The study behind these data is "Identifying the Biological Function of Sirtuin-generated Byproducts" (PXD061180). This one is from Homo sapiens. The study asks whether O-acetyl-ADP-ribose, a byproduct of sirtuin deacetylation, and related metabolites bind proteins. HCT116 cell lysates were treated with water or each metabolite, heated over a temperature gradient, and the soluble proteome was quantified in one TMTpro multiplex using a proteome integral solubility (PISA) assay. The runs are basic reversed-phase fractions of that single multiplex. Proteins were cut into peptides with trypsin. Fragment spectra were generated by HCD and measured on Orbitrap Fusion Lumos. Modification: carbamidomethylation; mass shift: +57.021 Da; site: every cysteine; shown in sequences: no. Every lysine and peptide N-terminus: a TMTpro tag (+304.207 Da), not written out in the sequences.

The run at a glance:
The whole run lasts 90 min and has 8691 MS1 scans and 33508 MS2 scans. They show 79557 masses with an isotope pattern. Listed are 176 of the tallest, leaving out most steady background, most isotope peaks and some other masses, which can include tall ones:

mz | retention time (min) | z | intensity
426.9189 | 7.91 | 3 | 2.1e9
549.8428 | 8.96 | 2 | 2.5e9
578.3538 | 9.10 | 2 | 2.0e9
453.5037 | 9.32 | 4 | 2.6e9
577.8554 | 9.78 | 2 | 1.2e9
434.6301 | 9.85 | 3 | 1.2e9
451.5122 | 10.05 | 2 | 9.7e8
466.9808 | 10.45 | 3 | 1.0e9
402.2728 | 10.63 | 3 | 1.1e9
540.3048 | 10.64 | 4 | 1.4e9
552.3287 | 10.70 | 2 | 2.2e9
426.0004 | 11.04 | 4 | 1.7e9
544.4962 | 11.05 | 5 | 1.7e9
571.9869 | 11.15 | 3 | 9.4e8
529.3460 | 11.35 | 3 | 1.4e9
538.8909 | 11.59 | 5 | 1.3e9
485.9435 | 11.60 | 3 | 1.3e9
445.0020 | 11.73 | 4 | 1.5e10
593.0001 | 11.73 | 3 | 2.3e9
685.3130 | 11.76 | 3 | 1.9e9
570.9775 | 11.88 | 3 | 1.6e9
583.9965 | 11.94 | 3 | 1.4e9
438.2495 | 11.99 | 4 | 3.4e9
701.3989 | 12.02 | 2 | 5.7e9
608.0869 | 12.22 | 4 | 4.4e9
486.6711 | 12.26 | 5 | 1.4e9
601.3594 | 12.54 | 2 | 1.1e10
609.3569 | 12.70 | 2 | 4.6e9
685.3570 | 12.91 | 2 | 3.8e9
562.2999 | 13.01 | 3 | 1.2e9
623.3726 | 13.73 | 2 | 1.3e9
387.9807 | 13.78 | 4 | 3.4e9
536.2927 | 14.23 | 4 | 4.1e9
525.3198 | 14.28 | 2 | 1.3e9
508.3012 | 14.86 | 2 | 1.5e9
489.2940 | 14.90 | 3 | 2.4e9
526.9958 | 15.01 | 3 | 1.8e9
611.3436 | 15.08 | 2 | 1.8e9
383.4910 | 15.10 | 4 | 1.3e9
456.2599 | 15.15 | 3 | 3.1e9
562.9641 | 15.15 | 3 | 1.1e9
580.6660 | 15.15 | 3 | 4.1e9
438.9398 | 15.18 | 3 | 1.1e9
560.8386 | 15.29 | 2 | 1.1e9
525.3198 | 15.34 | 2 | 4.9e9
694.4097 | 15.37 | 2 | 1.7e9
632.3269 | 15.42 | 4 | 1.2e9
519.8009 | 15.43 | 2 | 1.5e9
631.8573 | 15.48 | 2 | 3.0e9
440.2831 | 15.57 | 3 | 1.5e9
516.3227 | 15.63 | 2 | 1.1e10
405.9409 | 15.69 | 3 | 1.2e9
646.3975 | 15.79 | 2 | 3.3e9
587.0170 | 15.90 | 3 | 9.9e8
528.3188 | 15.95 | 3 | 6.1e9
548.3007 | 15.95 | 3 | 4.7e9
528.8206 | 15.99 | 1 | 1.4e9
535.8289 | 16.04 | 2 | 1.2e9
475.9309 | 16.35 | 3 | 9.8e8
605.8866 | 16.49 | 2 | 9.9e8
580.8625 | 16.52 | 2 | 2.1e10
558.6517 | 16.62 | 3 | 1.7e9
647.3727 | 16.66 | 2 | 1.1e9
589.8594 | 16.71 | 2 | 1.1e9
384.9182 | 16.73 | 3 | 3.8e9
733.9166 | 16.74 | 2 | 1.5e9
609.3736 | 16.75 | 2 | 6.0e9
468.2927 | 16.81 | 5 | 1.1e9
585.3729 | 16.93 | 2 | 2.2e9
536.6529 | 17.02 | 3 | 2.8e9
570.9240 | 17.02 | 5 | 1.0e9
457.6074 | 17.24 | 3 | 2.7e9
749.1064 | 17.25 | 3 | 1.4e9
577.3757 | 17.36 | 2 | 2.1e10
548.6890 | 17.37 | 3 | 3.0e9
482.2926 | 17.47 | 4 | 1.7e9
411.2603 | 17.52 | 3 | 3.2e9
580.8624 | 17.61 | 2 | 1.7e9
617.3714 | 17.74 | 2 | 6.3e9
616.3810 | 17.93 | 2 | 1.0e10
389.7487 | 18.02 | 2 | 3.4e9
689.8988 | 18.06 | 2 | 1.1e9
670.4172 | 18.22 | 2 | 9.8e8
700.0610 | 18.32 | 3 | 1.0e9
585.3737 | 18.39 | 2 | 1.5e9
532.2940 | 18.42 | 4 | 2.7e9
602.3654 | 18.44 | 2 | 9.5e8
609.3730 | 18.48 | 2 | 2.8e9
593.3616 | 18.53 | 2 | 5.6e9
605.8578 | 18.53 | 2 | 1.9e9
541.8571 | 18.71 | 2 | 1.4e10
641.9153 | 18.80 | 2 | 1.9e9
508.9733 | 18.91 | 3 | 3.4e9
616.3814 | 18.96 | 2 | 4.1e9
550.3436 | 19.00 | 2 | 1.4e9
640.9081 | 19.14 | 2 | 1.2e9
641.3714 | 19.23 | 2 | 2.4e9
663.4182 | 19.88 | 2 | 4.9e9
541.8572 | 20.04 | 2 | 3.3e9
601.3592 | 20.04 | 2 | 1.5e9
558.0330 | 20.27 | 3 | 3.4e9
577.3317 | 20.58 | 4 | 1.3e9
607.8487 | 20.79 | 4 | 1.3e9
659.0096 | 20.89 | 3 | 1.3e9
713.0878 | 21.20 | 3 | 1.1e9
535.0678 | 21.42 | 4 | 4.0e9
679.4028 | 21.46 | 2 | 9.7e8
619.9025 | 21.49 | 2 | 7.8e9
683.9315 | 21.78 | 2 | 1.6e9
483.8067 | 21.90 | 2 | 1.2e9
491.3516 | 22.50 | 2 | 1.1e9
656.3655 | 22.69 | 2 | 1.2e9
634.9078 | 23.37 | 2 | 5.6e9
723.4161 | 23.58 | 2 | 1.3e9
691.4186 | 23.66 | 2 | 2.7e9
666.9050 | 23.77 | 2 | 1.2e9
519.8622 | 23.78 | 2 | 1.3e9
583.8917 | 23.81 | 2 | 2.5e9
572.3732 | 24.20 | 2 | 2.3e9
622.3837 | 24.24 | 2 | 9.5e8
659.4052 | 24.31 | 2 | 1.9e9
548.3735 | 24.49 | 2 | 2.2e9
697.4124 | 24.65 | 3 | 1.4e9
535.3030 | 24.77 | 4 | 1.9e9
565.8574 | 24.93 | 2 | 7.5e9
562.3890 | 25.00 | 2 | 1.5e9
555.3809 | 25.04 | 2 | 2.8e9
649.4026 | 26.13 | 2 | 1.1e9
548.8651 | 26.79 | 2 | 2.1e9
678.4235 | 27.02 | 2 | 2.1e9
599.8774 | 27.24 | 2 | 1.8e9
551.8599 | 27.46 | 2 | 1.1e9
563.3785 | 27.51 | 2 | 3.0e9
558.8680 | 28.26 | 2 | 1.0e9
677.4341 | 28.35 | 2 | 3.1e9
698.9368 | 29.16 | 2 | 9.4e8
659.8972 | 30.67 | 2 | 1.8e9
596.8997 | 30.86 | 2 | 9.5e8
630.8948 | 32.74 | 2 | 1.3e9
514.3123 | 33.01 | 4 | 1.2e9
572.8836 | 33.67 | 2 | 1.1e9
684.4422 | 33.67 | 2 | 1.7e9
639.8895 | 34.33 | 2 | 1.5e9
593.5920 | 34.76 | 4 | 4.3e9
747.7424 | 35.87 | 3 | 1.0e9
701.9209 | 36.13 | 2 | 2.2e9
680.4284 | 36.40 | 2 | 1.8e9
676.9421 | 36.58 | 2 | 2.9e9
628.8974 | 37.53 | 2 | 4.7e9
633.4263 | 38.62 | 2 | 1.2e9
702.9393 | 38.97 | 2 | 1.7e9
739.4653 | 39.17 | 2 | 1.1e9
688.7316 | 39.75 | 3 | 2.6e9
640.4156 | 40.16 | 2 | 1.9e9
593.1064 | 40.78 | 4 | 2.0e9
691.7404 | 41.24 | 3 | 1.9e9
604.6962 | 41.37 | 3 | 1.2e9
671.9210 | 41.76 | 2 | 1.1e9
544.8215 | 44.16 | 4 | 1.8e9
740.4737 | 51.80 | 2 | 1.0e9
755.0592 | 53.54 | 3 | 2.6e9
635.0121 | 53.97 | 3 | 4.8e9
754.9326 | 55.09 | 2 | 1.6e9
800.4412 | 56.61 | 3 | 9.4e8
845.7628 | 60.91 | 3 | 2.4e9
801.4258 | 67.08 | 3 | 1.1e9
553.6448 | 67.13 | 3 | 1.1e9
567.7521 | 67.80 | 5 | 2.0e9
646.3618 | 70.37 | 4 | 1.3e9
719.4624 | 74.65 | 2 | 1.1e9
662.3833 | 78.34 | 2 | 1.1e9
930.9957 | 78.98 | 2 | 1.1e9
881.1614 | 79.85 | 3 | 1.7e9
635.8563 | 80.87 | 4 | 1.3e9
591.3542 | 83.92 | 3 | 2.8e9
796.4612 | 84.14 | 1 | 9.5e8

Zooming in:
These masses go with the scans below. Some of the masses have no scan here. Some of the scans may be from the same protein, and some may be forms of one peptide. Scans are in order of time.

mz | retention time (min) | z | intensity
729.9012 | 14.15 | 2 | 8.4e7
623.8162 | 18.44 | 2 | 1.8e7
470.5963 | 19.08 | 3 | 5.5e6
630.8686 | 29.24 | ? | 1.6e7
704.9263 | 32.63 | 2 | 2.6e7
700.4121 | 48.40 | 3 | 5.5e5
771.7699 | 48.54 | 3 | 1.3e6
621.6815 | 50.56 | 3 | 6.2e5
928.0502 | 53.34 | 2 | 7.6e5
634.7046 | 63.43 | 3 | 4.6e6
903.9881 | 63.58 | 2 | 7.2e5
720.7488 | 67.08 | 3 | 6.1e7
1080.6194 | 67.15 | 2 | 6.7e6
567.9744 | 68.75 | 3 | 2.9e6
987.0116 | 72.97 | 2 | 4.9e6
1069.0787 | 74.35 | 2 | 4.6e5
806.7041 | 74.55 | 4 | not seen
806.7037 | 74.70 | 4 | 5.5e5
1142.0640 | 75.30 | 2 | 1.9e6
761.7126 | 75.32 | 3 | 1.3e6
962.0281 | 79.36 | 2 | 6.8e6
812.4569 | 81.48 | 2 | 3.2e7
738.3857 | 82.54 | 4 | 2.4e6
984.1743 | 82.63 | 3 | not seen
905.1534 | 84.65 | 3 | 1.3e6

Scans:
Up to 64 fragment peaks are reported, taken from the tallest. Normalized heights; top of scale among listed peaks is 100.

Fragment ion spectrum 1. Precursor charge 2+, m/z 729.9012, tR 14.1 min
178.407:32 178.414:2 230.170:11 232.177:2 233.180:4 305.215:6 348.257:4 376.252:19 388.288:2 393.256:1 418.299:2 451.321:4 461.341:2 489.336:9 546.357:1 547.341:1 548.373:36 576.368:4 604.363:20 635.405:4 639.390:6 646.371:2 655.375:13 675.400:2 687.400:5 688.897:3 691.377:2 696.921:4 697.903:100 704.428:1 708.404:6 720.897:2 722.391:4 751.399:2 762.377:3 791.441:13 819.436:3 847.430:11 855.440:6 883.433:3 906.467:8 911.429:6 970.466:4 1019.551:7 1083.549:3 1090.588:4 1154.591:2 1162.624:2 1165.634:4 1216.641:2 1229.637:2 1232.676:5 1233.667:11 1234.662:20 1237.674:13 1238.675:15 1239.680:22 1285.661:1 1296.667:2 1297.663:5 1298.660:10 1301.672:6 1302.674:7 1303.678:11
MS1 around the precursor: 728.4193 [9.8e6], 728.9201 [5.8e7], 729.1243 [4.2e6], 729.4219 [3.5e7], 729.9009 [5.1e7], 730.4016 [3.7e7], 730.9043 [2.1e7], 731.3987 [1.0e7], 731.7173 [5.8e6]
Call: AIDM[Oxidation]CPK (0.99)
Peaks accounted for: [(697.903, "precursor-CH4SO^2"), (548.373, "y2"), (604.363, "b3"), (376.252, "b1"), (791.441, "y4-CH4SO"), (847.430, "b5-CH4SO"), (489.336, "b2"), (906.467, "y5-CH4SO"), (1019.551, "y6-CH4SO"), (305.215, "intact tag"), (708.404, "y3"), (855.440, "y4"), (911.429, "b5"), (687.400, "b4-CH4SO"), (451.321, "y1"), (970.466, "y5"), (348.257, "a1"), (576.368, "a3"), (1083.549, "y6"), (883.433, "a5"), (751.399, "b4"), (461.341, "a2"), (691.377, "y3-NH3"), (720.897, "precursor-H2O^2")]

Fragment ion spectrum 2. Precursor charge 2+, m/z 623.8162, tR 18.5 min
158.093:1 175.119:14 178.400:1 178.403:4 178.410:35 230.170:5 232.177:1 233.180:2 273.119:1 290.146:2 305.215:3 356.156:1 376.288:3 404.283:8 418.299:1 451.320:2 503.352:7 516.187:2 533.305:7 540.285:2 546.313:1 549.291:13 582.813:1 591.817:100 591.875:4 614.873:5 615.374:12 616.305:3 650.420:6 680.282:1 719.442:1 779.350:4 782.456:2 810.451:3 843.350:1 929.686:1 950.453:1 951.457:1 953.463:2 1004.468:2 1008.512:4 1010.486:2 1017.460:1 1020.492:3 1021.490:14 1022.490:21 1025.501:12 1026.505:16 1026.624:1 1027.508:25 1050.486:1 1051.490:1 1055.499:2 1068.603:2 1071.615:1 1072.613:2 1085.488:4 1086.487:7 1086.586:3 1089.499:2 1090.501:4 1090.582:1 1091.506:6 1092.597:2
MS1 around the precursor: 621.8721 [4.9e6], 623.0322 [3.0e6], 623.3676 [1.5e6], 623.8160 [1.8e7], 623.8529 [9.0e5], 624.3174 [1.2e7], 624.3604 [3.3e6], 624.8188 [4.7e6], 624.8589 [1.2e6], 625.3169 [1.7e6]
Call: VVFCM[Oxidation]DR (0.90)
Peaks accounted for: [(591.817, "precursor-CH4SO^2"), (175.119, "y1"), (404.283, "b1"), (503.352, "b2"), (650.420, "b3"), (1008.512, "b6-CH4SO"), (779.350, "y6-CH4SO"), (376.288, "a1"), (305.215, "intact tag"), (810.451, "b4"), (290.146, "y2"), (782.456, "a4"), (843.350, "y6"), (273.119, "y2-NH3"), (680.282, "y5-CH4SO"), (158.093, "y1-NH3")]

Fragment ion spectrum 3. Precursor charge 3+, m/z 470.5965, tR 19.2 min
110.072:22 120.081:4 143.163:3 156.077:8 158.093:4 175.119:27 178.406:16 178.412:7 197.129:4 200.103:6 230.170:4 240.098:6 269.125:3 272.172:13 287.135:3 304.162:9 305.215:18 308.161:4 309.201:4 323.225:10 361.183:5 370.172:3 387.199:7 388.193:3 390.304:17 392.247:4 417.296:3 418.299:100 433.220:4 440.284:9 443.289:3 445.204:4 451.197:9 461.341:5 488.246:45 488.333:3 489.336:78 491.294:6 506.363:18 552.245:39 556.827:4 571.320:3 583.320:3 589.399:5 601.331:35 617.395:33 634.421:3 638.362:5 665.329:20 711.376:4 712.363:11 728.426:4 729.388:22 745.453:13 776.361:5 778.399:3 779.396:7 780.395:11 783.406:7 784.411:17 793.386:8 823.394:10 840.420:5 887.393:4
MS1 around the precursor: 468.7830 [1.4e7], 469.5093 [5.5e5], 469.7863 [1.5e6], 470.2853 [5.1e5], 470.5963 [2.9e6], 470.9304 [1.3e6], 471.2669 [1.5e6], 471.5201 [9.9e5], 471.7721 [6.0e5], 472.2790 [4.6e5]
Call: LAQQLTM[Oxidation]ER (0.99)
Peaks accounted for: [(418.299, "b1"), (489.336, "b2"), (488.246, "y4-CH4SO"), (552.245, "y4"), (601.331, "y5-CH4SO"), (617.395, "b3"), (175.119, "y1"), (729.388, "y6-CH4SO"), (665.329, "y5"), (305.215, "intact tag"), (390.304, "a1"), (745.453, "b4"), (451.197, "y3"), (304.162, "y2"), (793.386, "y6"), (387.199, "y3-CH4SO"), (200.103, "int. AQ"), (589.399, "a3"), (776.361, "y6-NH3"), (461.341, "a2"), (158.093, "y1-NH3"), (728.426, "b4-NH3"), (287.135, "y2-NH3"), (388.193, "y6-H2O^2")]

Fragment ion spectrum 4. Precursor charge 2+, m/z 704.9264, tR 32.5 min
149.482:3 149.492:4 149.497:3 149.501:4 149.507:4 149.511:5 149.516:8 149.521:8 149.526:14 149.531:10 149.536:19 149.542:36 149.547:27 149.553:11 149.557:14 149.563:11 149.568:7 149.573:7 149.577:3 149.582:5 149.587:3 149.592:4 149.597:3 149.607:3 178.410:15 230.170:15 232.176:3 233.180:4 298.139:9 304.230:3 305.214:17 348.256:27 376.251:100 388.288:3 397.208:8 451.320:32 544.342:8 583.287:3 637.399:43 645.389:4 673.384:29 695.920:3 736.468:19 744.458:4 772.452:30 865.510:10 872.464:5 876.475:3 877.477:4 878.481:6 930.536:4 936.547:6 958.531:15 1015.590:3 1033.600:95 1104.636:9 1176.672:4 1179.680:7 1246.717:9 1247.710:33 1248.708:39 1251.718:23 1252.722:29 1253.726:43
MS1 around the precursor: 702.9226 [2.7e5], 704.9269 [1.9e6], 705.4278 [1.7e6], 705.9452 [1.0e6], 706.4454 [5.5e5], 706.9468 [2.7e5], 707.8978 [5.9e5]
Call: APAEVWK (0.99)
Peaks accounted for: [(376.251, "b1"), (1033.600, "y6"), (637.399, "y2"), (451.320, "y1"), (772.452, "b5"), (673.384, "b4"), (348.256, "a1"), (736.468, "y3"), (305.214, "intact tag"), (958.531, "b6"), (865.510, "y4"), (298.139, "int. PAE"), (397.208, "int. PAEV"), (544.342, "b3"), (936.547, "y5"), (930.536, "a6"), (744.458, "a5"), (645.389, "a4"), (695.920, "precursor-H2O^2"), (583.287, "int. PAEVW"), (1015.590, "y6-H2O")]

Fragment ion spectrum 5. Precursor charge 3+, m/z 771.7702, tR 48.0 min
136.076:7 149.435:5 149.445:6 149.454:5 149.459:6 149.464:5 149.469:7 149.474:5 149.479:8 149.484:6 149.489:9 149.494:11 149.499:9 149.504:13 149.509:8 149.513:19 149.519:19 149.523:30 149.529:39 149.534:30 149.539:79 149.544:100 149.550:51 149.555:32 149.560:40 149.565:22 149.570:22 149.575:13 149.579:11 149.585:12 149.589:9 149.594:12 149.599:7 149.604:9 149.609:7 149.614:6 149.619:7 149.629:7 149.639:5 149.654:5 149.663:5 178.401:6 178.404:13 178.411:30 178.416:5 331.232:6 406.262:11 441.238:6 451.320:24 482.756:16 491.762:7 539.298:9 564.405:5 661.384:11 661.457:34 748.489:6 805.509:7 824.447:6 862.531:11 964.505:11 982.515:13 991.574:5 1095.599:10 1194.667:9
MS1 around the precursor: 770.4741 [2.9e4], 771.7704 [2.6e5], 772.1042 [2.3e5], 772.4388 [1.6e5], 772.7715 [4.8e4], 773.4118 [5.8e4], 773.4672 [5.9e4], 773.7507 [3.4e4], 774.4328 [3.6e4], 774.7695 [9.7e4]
Call: TPTGYGTLVQEGGSPIK (0.99)
Peaks accounted for: [(661.457, "y3"), (451.320, "y1"), (982.515, "b7"), (661.384, "b4"), (862.531, "y6"), (964.505, "b7-H2O"), (406.262, "b1"), (1095.599, "b8"), (1194.667, "b9"), (805.509, "y5"), (136.076, "immonium Y"), (331.232, "y3^2"), (824.447, "b5"), (748.489, "y4"), (991.574, "y7"), (564.405, "y2")]

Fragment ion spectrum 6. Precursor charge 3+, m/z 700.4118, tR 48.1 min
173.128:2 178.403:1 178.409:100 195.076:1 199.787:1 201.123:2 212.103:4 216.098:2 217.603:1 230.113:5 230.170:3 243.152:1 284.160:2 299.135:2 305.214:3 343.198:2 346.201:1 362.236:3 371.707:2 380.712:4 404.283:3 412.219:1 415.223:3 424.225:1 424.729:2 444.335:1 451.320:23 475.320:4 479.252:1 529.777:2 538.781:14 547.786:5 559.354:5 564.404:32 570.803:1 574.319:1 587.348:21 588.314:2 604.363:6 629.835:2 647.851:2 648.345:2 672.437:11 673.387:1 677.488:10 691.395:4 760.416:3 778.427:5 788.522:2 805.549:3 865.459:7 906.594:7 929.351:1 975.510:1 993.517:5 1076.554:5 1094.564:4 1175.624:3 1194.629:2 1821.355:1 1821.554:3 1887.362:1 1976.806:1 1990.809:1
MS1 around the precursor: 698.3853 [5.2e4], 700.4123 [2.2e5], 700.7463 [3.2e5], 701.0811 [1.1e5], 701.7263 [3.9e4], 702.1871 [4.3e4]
Call: VAESSSQTVTQIIK (0.99)
Peaks accounted for: [(564.404, "y2"), (451.320, "y1"), (677.488, "y3"), (865.459, "b6"), (906.594, "y5"), (604.363, "b3"), (993.517, "b7"), (1076.554, "b8-H2O"), (778.427, "b5"), (1094.564, "b8"), (475.320, "b2"), (691.395, "b4"), (404.283, "b1"), (760.416, "b5-H2O"), (805.549, "y4"), (1175.624, "b9-H2O"), (305.214, "intact tag"), (343.198, "int. TQI"), (788.522, "y4-NH3"), (975.510, "b7-H2O"), (673.387, "b4-H2O")]

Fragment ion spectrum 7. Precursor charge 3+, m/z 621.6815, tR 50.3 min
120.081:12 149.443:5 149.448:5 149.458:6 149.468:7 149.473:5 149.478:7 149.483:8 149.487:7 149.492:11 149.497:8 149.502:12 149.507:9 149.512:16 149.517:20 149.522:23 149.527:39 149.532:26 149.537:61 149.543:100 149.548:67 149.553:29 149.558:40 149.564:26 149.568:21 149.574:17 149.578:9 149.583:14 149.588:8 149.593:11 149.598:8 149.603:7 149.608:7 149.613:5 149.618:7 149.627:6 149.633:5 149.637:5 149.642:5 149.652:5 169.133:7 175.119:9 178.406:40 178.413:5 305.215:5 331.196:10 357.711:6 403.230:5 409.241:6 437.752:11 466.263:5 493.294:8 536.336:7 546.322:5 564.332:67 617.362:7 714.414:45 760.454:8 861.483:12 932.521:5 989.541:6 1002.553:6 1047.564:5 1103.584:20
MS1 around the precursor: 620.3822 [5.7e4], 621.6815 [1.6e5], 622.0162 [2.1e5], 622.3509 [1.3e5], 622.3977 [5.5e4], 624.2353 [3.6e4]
Call: STAPVGGGAFPTIVER (0.99)
Peaks accounted for: [(564.332, "b3"), (714.414, "y6"), (1103.584, "y11"), (861.483, "y7"), (120.081, "immonium F"), (175.119, "y1"), (760.454, "b5"), (493.294, "b2"), (617.362, "y5"), (536.336, "a3"), (357.711, "y6^2"), (1002.553, "b9"), (989.541, "y9"), (305.215, "intact tag"), (403.230, "y3"), (546.322, "b3-H2O"), (932.521, "y8")]

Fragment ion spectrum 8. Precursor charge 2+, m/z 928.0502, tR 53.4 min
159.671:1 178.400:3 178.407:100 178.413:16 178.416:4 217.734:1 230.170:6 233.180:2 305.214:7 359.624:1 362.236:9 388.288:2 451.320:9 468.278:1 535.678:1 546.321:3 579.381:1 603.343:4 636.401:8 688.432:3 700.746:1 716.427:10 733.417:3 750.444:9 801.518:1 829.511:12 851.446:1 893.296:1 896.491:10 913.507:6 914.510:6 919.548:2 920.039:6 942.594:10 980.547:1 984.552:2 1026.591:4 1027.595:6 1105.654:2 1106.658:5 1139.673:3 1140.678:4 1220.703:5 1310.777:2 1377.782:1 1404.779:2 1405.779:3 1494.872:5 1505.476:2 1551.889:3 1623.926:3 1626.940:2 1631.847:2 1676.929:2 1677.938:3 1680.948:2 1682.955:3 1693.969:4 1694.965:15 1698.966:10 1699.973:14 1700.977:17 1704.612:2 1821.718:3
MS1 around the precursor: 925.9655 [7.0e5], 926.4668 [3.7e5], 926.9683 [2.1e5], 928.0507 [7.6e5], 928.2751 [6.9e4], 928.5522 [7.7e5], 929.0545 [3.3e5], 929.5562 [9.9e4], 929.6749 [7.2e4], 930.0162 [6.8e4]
Call: GPSGLLLYNGQK (0.99)
Peaks accounted for: [(829.511, "b6"), (942.594, "b7"), (716.427, "b5"), (451.320, "y1"), (362.236, "b1"), (750.444, "y4"), (636.401, "y3"), (305.214, "intact tag"), (914.510, "y5 13C"), (913.507, "y5"), (1026.591, "y6"), (603.343, "b4"), (546.321, "b3"), (733.417, "y4-NH3"), (1405.779, "b11 13C"), (688.432, "a5"), (1139.673, "y7"), (1105.654, "b8"), (1404.779, "b11"), (579.381, "y2"), (468.278, "int. PSGLL"), (801.518, "a6")]

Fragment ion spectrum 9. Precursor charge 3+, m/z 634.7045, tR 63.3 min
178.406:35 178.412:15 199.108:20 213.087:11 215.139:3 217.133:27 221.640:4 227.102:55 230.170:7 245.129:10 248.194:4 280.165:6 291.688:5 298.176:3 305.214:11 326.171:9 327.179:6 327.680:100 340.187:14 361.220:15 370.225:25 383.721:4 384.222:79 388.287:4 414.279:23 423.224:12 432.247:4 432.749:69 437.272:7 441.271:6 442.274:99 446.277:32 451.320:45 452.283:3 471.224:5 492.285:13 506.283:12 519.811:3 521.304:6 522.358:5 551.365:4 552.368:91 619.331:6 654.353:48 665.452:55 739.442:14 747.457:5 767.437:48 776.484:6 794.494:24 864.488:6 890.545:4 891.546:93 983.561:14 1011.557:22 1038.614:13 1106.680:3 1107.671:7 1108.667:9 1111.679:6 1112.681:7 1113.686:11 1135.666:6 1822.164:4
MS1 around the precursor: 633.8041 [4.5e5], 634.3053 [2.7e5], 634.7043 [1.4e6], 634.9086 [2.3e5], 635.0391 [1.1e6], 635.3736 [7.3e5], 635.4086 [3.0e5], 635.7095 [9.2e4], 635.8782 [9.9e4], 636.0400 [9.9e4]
Call: HPDLPFPEITK (0.99)
Peaks accounted for: [(327.680, "b3^2"), (442.274, "b1"), (891.546, "y5"), (552.368, "y2"), (384.222, "b4^2"), (432.749, "b5^2"), (665.452, "y3"), (227.102, "int. PE"), (654.353, "b3"), (767.437, "b4"), (451.320, "y1"), (446.277, "y5^2"), (217.133, "int. PF-CO"), (794.494, "y4"), (414.279, "a1"), (1011.557, "b6"), (199.108, "int. PE-CO"), (340.187, "int. PEI"), (739.442, "a4"), (983.561, "a6"), (1038.614, "y6"), (506.283, "b6^2"), (423.224, "int. PDLP"), (213.087, "int. PD"), (305.214, "intact tag"), (245.129, "int. PF"), (326.171, "int. PDL"), (437.272, "y5-H2O^2"), (619.331, "b8^2"), (1135.666, "y7"), (776.484, "y4-H2O"), (864.488, "b5"), (471.224, "int. PFPE"), (221.640, "b1^2"), (519.811, "y6^2"), (215.139, "int. IT")]

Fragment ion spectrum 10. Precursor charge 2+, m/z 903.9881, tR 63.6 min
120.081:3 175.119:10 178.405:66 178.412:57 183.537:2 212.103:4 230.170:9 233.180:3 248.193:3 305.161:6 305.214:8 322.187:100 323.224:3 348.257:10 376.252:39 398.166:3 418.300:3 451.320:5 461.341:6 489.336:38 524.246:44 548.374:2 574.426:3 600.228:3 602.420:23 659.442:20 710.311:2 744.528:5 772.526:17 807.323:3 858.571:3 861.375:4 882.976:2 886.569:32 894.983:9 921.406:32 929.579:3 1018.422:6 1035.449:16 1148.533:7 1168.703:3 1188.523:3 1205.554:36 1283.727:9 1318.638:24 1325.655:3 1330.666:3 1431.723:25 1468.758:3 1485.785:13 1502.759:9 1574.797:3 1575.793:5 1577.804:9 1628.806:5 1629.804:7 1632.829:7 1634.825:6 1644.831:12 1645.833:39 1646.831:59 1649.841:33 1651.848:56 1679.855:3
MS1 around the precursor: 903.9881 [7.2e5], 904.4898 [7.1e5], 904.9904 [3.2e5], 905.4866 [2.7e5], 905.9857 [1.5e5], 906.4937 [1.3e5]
Call: ALLGLNPNADSDFR (0.99)
Peaks accounted for: [(322.187, "y2"), (524.246, "y4"), (376.252, "b1"), (489.336, "b2"), (1205.554, "y11"), (921.406, "y8"), (886.569, "b6"), (1431.723, "y13"), (1318.638, "y12"), (602.420, "b3"), (659.442, "b4"), (772.526, "b5"), (1035.449, "y9"), (1485.785, "b12"), (175.119, "y1"), (348.257, "a1"), (894.983, "precursor-H2O^2"), (1283.727, "b10"), (305.214, "intact tag"), (1148.533, "y10"), (305.161, "y2-NH3"), (1018.422, "y9-NH3"), (461.341, "a2"), (744.528, "a5"), (212.103, "int. NP"), (1188.523, "y11-NH3"), (600.228, "int. PNADSD"), (807.323, "y7-NH3"), (1468.758, "b12-NH3"), (120.081, "immonium F"), (858.571, "a6"), (574.426, "a3"), (398.166, "int. PNAD"), (1168.703, "b9"), (710.311, "y6")]

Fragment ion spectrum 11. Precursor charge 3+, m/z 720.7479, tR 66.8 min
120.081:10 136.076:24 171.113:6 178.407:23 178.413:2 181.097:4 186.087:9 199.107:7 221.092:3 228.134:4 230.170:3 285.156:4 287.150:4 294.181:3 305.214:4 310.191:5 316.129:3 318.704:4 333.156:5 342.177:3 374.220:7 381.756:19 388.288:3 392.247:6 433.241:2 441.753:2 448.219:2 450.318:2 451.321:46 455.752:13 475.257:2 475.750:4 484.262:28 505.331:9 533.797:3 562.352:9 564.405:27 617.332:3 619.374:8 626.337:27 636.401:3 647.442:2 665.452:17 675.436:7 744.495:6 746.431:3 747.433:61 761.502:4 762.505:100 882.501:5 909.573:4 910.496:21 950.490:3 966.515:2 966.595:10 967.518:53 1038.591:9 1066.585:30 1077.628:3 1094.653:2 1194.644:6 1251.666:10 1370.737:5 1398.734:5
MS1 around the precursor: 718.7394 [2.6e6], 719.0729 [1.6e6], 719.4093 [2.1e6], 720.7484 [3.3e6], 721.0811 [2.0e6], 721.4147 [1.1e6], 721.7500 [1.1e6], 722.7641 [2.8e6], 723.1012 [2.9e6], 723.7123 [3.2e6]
Call: SLGGQYGVQGFPTIK (0.99)
Peaks accounted for: [(762.505, "y4"), (747.433, "b5"), (967.518, "b7"), (451.321, "y1"), (1066.585, "b8"), (564.405, "y2"), (136.076, "immonium Y"), (910.496, "b6"), (381.756, "y4^2"), (665.452, "y3"), (120.081, "immonium F"), (966.595, "y6"), (1251.666, "b10"), (186.087, "int. GQ"), (562.352, "b3"), (505.331, "b2"), (1038.591, "a8"), (619.374, "b4"), (199.107, "int. PT"), (1194.644, "b9"), (392.247, "b1"), (744.495, "y4-H2O"), (171.113, "int. LG"), (1398.734, "b11"), (882.501, "a6"), (333.156, "int. QGF"), (1370.737, "a11"), (305.214, "intact tag"), (285.156, "int. GVQ"), (181.097, "int. PT-H2O"), (228.134, "int. VQ"), (909.573, "y5"), (221.092, "int. YG"), (1077.628, "y7-NH3"), (950.490, "b7-NH3"), (342.177, "int. GVQG"), (1094.653, "y7"), (647.442, "y3-H2O"), (448.219, "int. QYGV")]

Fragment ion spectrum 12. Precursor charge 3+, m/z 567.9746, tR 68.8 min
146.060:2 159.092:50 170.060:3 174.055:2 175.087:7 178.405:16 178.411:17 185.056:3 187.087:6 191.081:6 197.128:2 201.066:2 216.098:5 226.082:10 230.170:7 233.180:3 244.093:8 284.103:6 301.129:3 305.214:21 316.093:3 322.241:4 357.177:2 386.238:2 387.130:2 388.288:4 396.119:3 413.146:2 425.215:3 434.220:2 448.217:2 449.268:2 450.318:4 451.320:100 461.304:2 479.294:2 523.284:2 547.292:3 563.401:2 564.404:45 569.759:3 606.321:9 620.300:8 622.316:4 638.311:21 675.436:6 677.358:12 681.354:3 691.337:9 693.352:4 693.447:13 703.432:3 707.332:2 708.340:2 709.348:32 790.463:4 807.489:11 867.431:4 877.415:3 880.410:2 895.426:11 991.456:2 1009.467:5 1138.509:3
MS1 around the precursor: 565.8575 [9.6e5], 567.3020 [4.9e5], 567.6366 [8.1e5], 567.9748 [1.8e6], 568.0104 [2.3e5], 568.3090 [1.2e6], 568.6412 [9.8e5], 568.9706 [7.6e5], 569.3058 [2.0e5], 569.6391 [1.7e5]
Call: W[Dioxidation]DAWNELK (0.90)
Peaks accounted for: [(451.320, "y1"), (159.092, "immonium W"), (564.404, "y2"), (709.348, "b3"), (638.311, "b2"), (305.214, "intact tag"), (693.447, "y3"), (807.489, "y4"), (895.426, "b4"), (226.082, "int. NE-H2O"), (691.337, "b3-H2O"), (620.300, "b2-H2O"), (244.093, "int. NE"), (675.436, "y3-H2O"), (216.098, "int. NE-CO"), (1009.467, "b5"), (867.431, "a4"), (790.463, "y4-NH3"), (681.354, "a3"), (1138.509, "b6"), (877.415, "b4-H2O"), (301.129, "int. WN"), (523.284, "b1"), (357.177, "int. NEL"), (991.456, "b5-H2O")]

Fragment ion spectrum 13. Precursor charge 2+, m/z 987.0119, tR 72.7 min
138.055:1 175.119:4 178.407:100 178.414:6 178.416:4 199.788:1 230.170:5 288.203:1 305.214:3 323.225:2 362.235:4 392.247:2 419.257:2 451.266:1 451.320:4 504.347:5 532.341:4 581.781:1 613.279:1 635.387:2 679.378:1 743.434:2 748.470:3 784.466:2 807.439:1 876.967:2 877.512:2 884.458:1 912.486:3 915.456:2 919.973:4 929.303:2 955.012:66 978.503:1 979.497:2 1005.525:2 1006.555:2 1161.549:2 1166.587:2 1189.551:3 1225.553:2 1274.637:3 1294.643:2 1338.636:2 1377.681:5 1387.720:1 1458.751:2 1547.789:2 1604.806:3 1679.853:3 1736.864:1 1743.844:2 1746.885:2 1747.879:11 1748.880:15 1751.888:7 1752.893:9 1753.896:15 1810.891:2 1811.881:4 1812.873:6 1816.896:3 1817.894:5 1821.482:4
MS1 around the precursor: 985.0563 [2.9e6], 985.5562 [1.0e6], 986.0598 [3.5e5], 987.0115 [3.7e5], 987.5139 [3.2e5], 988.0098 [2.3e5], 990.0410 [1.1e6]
Call: GGLM[Oxidation]QCEELIAYLR (0.90)
Peaks accounted for: [(955.012, "precursor-CH4SO^2"), (1377.681, "y11-CH4SO"), (504.347, "a3"), (532.341, "b3"), (175.119, "y1"), (362.235, "b1"), (1274.637, "b9-CH4SO"), (748.470, "y6"), (305.214, "intact tag"), (1161.549, "b8-CH4SO"), (1294.643, "y10"), (877.512, "y7"), (419.257, "b2"), (1166.587, "y9"), (1547.789, "y13-CH4SO"), (1225.553, "b8"), (1458.751, "b11-CH4SO"), (1338.636, "b9"), (1006.555, "y8"), (635.387, "y5"), (743.434, "b5-CH4SO"), (288.203, "y2"), (807.439, "b5"), (1387.720, "b10-CH4SO"), (451.266, "y3"), (978.503, "precursor-NH3^2"), (679.378, "b4")]

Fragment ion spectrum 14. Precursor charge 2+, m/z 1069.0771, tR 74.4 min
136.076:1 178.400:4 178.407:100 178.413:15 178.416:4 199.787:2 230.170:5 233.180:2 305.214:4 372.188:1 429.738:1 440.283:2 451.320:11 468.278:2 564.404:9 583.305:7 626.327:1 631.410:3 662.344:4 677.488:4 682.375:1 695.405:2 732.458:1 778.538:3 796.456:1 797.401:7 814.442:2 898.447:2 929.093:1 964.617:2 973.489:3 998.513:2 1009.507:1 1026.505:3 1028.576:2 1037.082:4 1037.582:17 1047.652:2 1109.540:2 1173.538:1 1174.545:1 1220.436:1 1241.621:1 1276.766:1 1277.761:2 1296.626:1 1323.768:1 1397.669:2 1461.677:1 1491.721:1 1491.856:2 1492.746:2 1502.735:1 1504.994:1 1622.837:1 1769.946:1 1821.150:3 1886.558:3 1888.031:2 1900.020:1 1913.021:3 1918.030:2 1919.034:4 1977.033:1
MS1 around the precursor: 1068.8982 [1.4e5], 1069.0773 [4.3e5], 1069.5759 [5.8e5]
Call: YDVDTQM[Oxidation]WTILK (0.99)
Peaks accounted for: [(451.320, "y1"), (564.404, "y2"), (583.305, "b2"), (797.401, "b4"), (1037.082, "precursor-CH4SO^2"), (677.488, "y3"), (305.214, "intact tag"), (778.538, "y4"), (1026.505, "b6"), (1047.652, "y6-CH4SO"), (468.278, "b1"), (964.617, "y5"), (1109.540, "b7-CH4SO"), (998.513, "a6"), (898.447, "b5"), (440.283, "a1"), (1174.545, "b7 13C"), (1173.538, "b7"), (682.375, "b3"), (1276.766, "y8-CH4SO"), (136.076, "immonium Y"), (1622.837, "b11-CH4SO")]
Looks chimeric with: NENPVDYTVQIPPSTTYAITPM[Oxidation]K, charge 3, m/z 1068.57; its peaks: b3 662.344, y3 695.405, y4 796.456, b6 973.489

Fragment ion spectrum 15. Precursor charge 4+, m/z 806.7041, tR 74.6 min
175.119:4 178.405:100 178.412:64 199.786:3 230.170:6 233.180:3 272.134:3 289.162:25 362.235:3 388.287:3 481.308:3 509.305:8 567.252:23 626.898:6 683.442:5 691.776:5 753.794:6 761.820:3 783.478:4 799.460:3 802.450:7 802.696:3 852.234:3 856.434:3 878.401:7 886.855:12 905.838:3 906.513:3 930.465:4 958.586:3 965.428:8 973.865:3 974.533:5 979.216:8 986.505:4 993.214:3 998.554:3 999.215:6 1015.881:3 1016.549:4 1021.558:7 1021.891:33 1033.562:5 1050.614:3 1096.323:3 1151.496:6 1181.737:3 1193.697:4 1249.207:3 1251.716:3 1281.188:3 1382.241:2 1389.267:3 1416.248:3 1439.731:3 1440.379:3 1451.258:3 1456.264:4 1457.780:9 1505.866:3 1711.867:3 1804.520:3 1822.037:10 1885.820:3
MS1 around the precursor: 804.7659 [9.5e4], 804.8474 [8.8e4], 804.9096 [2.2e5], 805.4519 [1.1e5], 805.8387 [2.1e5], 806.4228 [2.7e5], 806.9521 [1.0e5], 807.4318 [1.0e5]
Call: GFPTIKIFQKGESPVDYDGGR (0.99)
Peaks accounted for: [(289.162, "y3"), (567.252, "y5"), (509.305, "b2"), (979.216, "b18^3"), (965.428, "y9"), (878.401, "y8"), (802.450, "precursor-NH3^4"), (1151.496, "y11"), (626.898, "b6^2"), (753.794, "b12^3"), (691.776, "b10^3"), (683.442, "b7^2"), (986.505, "y15^2"), (175.119, "y1"), (802.696, "precursor-NH3^4 13C"), (905.838, "y19^3"), (1711.867, "y13"), (856.434, "y13^2"), (362.235, "b1"), (272.134, "y3-NH3"), (481.308, "a2")]

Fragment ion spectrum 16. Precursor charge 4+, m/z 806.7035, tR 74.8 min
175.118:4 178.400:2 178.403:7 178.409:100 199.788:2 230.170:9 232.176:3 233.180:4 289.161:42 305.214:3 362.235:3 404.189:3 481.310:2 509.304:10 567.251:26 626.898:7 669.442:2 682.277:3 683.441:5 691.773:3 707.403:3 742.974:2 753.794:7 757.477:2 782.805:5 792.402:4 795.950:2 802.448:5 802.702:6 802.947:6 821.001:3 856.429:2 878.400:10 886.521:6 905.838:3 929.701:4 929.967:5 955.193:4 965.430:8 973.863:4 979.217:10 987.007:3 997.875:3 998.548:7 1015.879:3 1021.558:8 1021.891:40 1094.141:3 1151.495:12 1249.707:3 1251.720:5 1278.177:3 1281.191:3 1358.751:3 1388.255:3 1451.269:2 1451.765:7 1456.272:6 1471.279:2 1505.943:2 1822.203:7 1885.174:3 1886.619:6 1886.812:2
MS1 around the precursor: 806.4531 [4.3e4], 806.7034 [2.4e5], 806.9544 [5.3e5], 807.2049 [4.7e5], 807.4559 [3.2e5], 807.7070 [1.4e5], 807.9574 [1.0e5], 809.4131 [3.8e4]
The same precursor as scan 15 and at about the same time. The peaks in common include that scan's y1, y3, y5, y8, y9, y11, y13^2 and y19^3.
Call: GFPTIKIFQKGESPVDYDGGR (0.99)
Peaks accounted for: [(289.161, "y3"), (567.251, "y5"), (1151.495, "y11"), (878.400, "y8"), (509.304, "b2"), (979.217, "b18^3"), (965.430, "y9"), (753.794, "b12^3"), (626.898, "b6^2"), (802.947, "precursor-NH3^4 13C2"), (802.702, "precursor-NH3^4 13C"), (886.521, "b16^3"), (929.967, "y14^2"), (802.448, "precursor-NH3^4"), (683.441, "b7^2"), (782.805, "b13^3"), (792.402, "y12^2"), (175.118, "y1"), (691.773, "b10^3"), (821.001, "b9^2"), (707.403, "b4"), (905.838, "y19^3"), (682.277, "y6"), (362.235, "b1"), (404.189, "y4"), (305.214, "intact tag"), (481.310, "a2"), (856.429, "y13^2")]

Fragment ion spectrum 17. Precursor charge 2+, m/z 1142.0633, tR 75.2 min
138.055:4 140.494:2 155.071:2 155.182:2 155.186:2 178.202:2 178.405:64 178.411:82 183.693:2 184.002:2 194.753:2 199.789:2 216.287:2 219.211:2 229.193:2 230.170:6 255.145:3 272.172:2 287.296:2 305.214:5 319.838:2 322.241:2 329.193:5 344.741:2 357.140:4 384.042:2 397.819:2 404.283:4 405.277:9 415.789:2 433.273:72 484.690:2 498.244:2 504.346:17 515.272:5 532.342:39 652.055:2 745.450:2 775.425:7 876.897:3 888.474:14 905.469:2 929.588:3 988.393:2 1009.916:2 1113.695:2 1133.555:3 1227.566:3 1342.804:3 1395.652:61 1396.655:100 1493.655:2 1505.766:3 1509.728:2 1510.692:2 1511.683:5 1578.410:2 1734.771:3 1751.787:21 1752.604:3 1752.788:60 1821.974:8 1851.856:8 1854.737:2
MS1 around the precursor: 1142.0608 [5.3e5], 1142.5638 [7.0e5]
Call: QVPGSDPACYEFLWGPR (0.99)
Peaks accounted for: [(1396.655, "y11 13C"), (433.273, "b1"), (1395.652, "y11"), (532.342, "b2"), (1751.787, "y15"), (504.346, "a2"), (888.474, "b6"), (405.277, "a1"), (775.425, "y6"), (305.214, "intact tag"), (329.193, "y3"), (515.272, "y4"), (357.140, "int. PGSD"), (1133.555, "precursor-NH3^2"), (1227.566, "y9"), (255.145, "y2-NH3"), (1734.771, "y15-NH3"), (498.244, "y4-NH3"), (1493.655, "y12-NH3"), (1510.692, "y12"), (272.172, "y2")]

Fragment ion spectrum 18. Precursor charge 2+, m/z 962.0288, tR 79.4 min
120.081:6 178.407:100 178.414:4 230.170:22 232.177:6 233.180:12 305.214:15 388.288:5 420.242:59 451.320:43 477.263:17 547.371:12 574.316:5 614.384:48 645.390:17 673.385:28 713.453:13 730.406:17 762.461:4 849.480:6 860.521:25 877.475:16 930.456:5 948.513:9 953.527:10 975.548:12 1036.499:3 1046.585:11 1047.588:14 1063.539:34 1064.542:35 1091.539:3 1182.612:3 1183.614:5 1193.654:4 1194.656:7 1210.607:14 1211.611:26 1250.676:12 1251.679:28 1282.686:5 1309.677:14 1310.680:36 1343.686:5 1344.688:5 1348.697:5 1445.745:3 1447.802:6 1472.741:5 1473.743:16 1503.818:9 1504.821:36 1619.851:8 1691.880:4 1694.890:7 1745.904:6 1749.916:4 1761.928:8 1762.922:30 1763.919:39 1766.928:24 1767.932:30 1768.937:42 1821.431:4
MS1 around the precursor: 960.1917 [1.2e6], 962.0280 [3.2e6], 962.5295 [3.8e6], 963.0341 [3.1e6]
Call: DGPVGFADFVYK (0.99)
Peaks accounted for: [(420.242, "b1"), (614.384, "y2"), (451.320, "y1"), (1064.542, "b8 13C"), (1063.539, "b8"), (673.385, "b4"), (860.521, "y4"), (477.263, "b2"), (645.390, "a4"), (730.406, "b5"), (877.475, "b6"), (305.214, "intact tag"), (1309.677, "b10"), (1210.607, "b9"), (1047.588, "y6 13C"), (713.453, "y3"), (975.548, "y5"), (1250.676, "y8"), (1046.585, "y6"), (948.513, "b7"), (1503.818, "y11"), (849.480, "a6"), (120.081, "immonium F"), (574.316, "b3"), (1472.741, "b11"), (1193.654, "y7"), (1182.612, "a9")]

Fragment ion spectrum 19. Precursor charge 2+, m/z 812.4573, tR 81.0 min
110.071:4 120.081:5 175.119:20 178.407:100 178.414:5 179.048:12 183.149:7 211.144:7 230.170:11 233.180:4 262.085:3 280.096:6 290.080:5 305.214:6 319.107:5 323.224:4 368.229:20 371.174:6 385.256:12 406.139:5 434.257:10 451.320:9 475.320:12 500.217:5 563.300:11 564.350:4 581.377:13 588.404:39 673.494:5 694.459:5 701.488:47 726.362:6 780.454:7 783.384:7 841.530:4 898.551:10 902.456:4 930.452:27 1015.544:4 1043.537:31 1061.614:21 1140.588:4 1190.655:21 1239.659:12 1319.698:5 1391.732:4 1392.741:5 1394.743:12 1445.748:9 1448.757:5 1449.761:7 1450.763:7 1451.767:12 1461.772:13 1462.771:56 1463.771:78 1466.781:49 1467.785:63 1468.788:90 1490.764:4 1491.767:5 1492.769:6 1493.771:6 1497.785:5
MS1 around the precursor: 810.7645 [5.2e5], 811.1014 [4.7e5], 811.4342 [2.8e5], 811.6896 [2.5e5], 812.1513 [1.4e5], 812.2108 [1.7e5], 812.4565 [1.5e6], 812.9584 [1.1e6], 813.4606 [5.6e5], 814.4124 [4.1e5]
Call: EEYGFLPVPLR (0.99)
Peaks accounted for: [(1043.537, "b6"), (930.452, "b5"), (1061.614, "y9"), (1190.655, "y10"), (368.229, "y3-NH3"), (175.119, "y1"), (581.377, "y5"), (385.256, "y3"), (1239.659, "b8"), (563.300, "b2"), (434.257, "b1"), (898.551, "y8"), (783.384, "b4"), (726.362, "b3"), (305.214, "intact tag"), (694.459, "y6"), (120.081, "immonium F"), (902.456, "a5"), (1140.588, "b7"), (1015.544, "a6"), (564.350, "y5-NH3"), (841.530, "y7")]

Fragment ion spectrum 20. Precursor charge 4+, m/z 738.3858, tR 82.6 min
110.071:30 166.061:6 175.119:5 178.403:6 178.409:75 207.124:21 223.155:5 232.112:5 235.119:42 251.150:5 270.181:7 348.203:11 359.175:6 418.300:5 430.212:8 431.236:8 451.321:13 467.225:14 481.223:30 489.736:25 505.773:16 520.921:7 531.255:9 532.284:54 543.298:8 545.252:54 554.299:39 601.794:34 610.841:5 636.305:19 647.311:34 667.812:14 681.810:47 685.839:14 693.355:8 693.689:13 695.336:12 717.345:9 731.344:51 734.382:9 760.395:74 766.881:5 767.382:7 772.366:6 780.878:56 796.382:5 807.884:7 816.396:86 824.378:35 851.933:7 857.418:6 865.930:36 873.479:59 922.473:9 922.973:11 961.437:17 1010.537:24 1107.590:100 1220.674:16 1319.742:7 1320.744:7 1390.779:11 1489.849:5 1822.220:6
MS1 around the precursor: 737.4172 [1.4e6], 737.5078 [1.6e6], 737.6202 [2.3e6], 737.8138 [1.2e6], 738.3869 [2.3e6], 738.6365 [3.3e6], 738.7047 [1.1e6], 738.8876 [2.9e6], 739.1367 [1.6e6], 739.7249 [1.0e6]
Call: TCEEHQLCVVAVLPHILDTGAAGR (0.99)
Peaks accounted for: [(1107.590, "y11"), (816.396, "b11^2"), (760.395, "y8"), (873.479, "y9"), (780.878, "b10^2"), (545.252, "b6^2"), (532.284, "y6"), (731.344, "b9^2"), (681.810, "b8^2"), (235.119, "int. PH"), (554.299, "y11^2"), (865.930, "b12^2"), (824.378, "b4"), (647.311, "y7"), (601.794, "b7^2"), (481.223, "b5^2"), (110.071, "immonium H"), (1010.537, "y10"), (207.124, "int. PH-CO"), (961.437, "b5"), (1220.674, "y12"), (505.773, "y10^2"), (693.689, "b15^3 13C"), (695.336, "b3"), (922.973, "b13^2 13C"), (348.203, "int. LPH"), (1390.779, "y14"), (922.473, "b13^2"), (430.212, "int. CVVA"), (693.355, "b15^3"), (431.236, "y5"), (1320.744, "y13 13C"), (807.884, "b11-NH3^2"), (1319.742, "y13"), (270.181, "int. VVA"), (772.366, "b10-NH3^2"), (359.175, "int. CVV"), (857.418, "b12-NH3^2"), (610.841, "y12^2"), (223.155, "int. HI-CO"), (796.382, "a4"), (175.119, "y1"), (251.150, "int. HI"), (1489.849, "y15")]

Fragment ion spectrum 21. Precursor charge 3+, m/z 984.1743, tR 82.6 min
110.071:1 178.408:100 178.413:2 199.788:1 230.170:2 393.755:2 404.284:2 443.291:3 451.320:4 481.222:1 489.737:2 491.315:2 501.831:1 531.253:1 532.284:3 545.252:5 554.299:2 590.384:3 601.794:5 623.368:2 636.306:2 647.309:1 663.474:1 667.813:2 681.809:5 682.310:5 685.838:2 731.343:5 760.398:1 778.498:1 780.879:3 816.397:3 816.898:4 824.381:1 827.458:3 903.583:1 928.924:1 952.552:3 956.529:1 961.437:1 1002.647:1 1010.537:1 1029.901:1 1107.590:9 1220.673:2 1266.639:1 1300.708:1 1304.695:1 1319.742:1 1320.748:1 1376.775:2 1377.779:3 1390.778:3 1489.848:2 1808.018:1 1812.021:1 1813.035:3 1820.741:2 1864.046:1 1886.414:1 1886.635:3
Same neutral mass as scan 20, at another charge and at about the same time. Recurring here: that scan's y8, y10, y11, y11^2, y12, y13, y14 and y15.
Call: TCEEHQLCVVAVLPHILDTGAAGR (0.99)
Peaks accounted for: [(1107.590, "y11"), (545.252, "b6^2"), (601.794, "b7^2"), (682.310, "b8^2 13C"), (681.809, "b8^2"), (731.343, "b9^2"), (816.898, "b11^2 13C"), (532.284, "y6"), (780.879, "b10^2"), (816.397, "b11^2"), (1390.778, "y14"), (554.299, "y11^2"), (1220.673, "y12"), (1489.848, "y15"), (961.437, "b5"), (1320.748, "y13 13C"), (760.398, "y8"), (824.381, "b4"), (110.071, "immonium H"), (481.222, "b5^2"), (647.309, "y7"), (1319.742, "y13"), (1010.537, "y10")]

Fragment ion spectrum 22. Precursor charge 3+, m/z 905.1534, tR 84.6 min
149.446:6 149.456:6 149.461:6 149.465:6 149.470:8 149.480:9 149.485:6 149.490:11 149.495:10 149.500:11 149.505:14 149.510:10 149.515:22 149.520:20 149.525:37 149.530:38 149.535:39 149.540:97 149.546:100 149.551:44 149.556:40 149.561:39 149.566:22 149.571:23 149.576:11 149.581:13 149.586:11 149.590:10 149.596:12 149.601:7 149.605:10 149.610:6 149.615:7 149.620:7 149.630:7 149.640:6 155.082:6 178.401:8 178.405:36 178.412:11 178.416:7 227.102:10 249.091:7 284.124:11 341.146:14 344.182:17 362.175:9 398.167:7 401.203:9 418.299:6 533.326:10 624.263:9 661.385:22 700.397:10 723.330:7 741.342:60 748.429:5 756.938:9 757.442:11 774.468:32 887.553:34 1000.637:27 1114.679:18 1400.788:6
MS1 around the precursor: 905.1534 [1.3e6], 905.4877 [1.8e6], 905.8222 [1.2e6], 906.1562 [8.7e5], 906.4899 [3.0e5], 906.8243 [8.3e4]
Call: LDQILLNGNNITM[Oxidation]LVPGGEGPEV (0.90)
Peaks accounted for: [(741.342, "y8"), (887.553, "b5"), (774.468, "b4"), (1000.637, "b6"), (661.385, "b3"), (1114.679, "b7"), (344.182, "y3"), (341.146, "int. PGGE"), (757.442, "b4-NH3"), (284.124, "int. EGP"), (533.326, "b2"), (362.175, "int. ITM[Oxidation]"), (401.203, "y4"), (723.330, "y8-H2O"), (398.167, "int. PGGEG"), (418.299, "b1")]

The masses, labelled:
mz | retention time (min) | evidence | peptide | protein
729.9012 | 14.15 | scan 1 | AIDM[Oxidation]CPK | DNAJC7
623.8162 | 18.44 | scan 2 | VVFCM[Oxidation]DR | DNAJC7
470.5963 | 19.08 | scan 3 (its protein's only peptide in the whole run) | LAQQLTM[Oxidation]ER | FAM114A1 (rests on one peptide)
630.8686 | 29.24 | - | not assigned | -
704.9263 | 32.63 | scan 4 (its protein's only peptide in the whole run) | APAEVWK | TSR3 (rests on one peptide)
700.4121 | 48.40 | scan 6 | VAESSSQTVTQIIK | HEATR6
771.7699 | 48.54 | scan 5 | TPTGYGTLVQEGGSPIK | OXCT1
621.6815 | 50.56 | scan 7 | STAPVGGGAFPTIVER | PDIA6
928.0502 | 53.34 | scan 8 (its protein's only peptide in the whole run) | GPSGLLLYNGQK | AGRN (rests on one peptide)
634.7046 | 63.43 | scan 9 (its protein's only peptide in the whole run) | HPDLPFPEITK | HMG20B (rests on one peptide)
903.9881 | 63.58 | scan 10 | ALLGLNPNADSDFR | XPOT
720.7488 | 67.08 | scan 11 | SLGGQYGVQGFPTIK | PDIA6
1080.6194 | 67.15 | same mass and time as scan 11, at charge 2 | SLGGQYGVQGFPTIK | PDIA6
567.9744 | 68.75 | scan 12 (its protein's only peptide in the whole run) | W[Dioxidation]DAWNELK | DBI (rests on one peptide)
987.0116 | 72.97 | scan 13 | GGLM[Oxidation]QCEELIAYLR | ITGAV
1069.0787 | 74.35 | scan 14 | YDVDTQM[Oxidation]WTILK | ATRN
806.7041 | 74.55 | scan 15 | GFPTIKIFQKGESPVDYDGGR | PDIA6
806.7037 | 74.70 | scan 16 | GFPTIKIFQKGESPVDYDGGR | PDIA6
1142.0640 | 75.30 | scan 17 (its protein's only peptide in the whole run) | QVPGSDPACYEFLWGPR | MAGEA2 (or a close relative) (rests on one peptide)
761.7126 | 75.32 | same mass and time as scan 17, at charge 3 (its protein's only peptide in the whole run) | QVPGSDPACYEFLWGPR | MAGEA2 (or a close relative) (rests on one peptide)
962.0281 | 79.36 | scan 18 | DGPVGFADFVYK | XPOT
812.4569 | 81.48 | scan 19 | EEYGFLPVPLR | COLGALT1
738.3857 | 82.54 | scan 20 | TCEEHQLCVVAVLPHILDTGAAGR | PDIA6
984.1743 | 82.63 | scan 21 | TCEEHQLCVVAVLPHILDTGAAGR | PDIA6
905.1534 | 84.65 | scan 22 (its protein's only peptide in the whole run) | LDQILLNGNNITM[Oxidation]LVPGGEGPEV | LSM5 (rests on one peptide)

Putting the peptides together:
- Scans 1 and 2: 2 peptides of DnaJ homolog subfamily C member 7 (DNAJC7, Q99615). These scans cover residues 54-60 and 161-167 of its 494 residues.
- Scans 7, 11, 15, 16, 20 and 21: 4 peptides of Protein disulfide-isomerase A6 (PDIA6, Q15084). These scans cover residues 88-102, 236-256, 290-313 and 394-409 of its 440 residues.
- Scans 10 and 18: 2 peptides of Exportin-T (XPOT, O43592). These scans cover residues 5-18 and 860-871 of its 962 residues.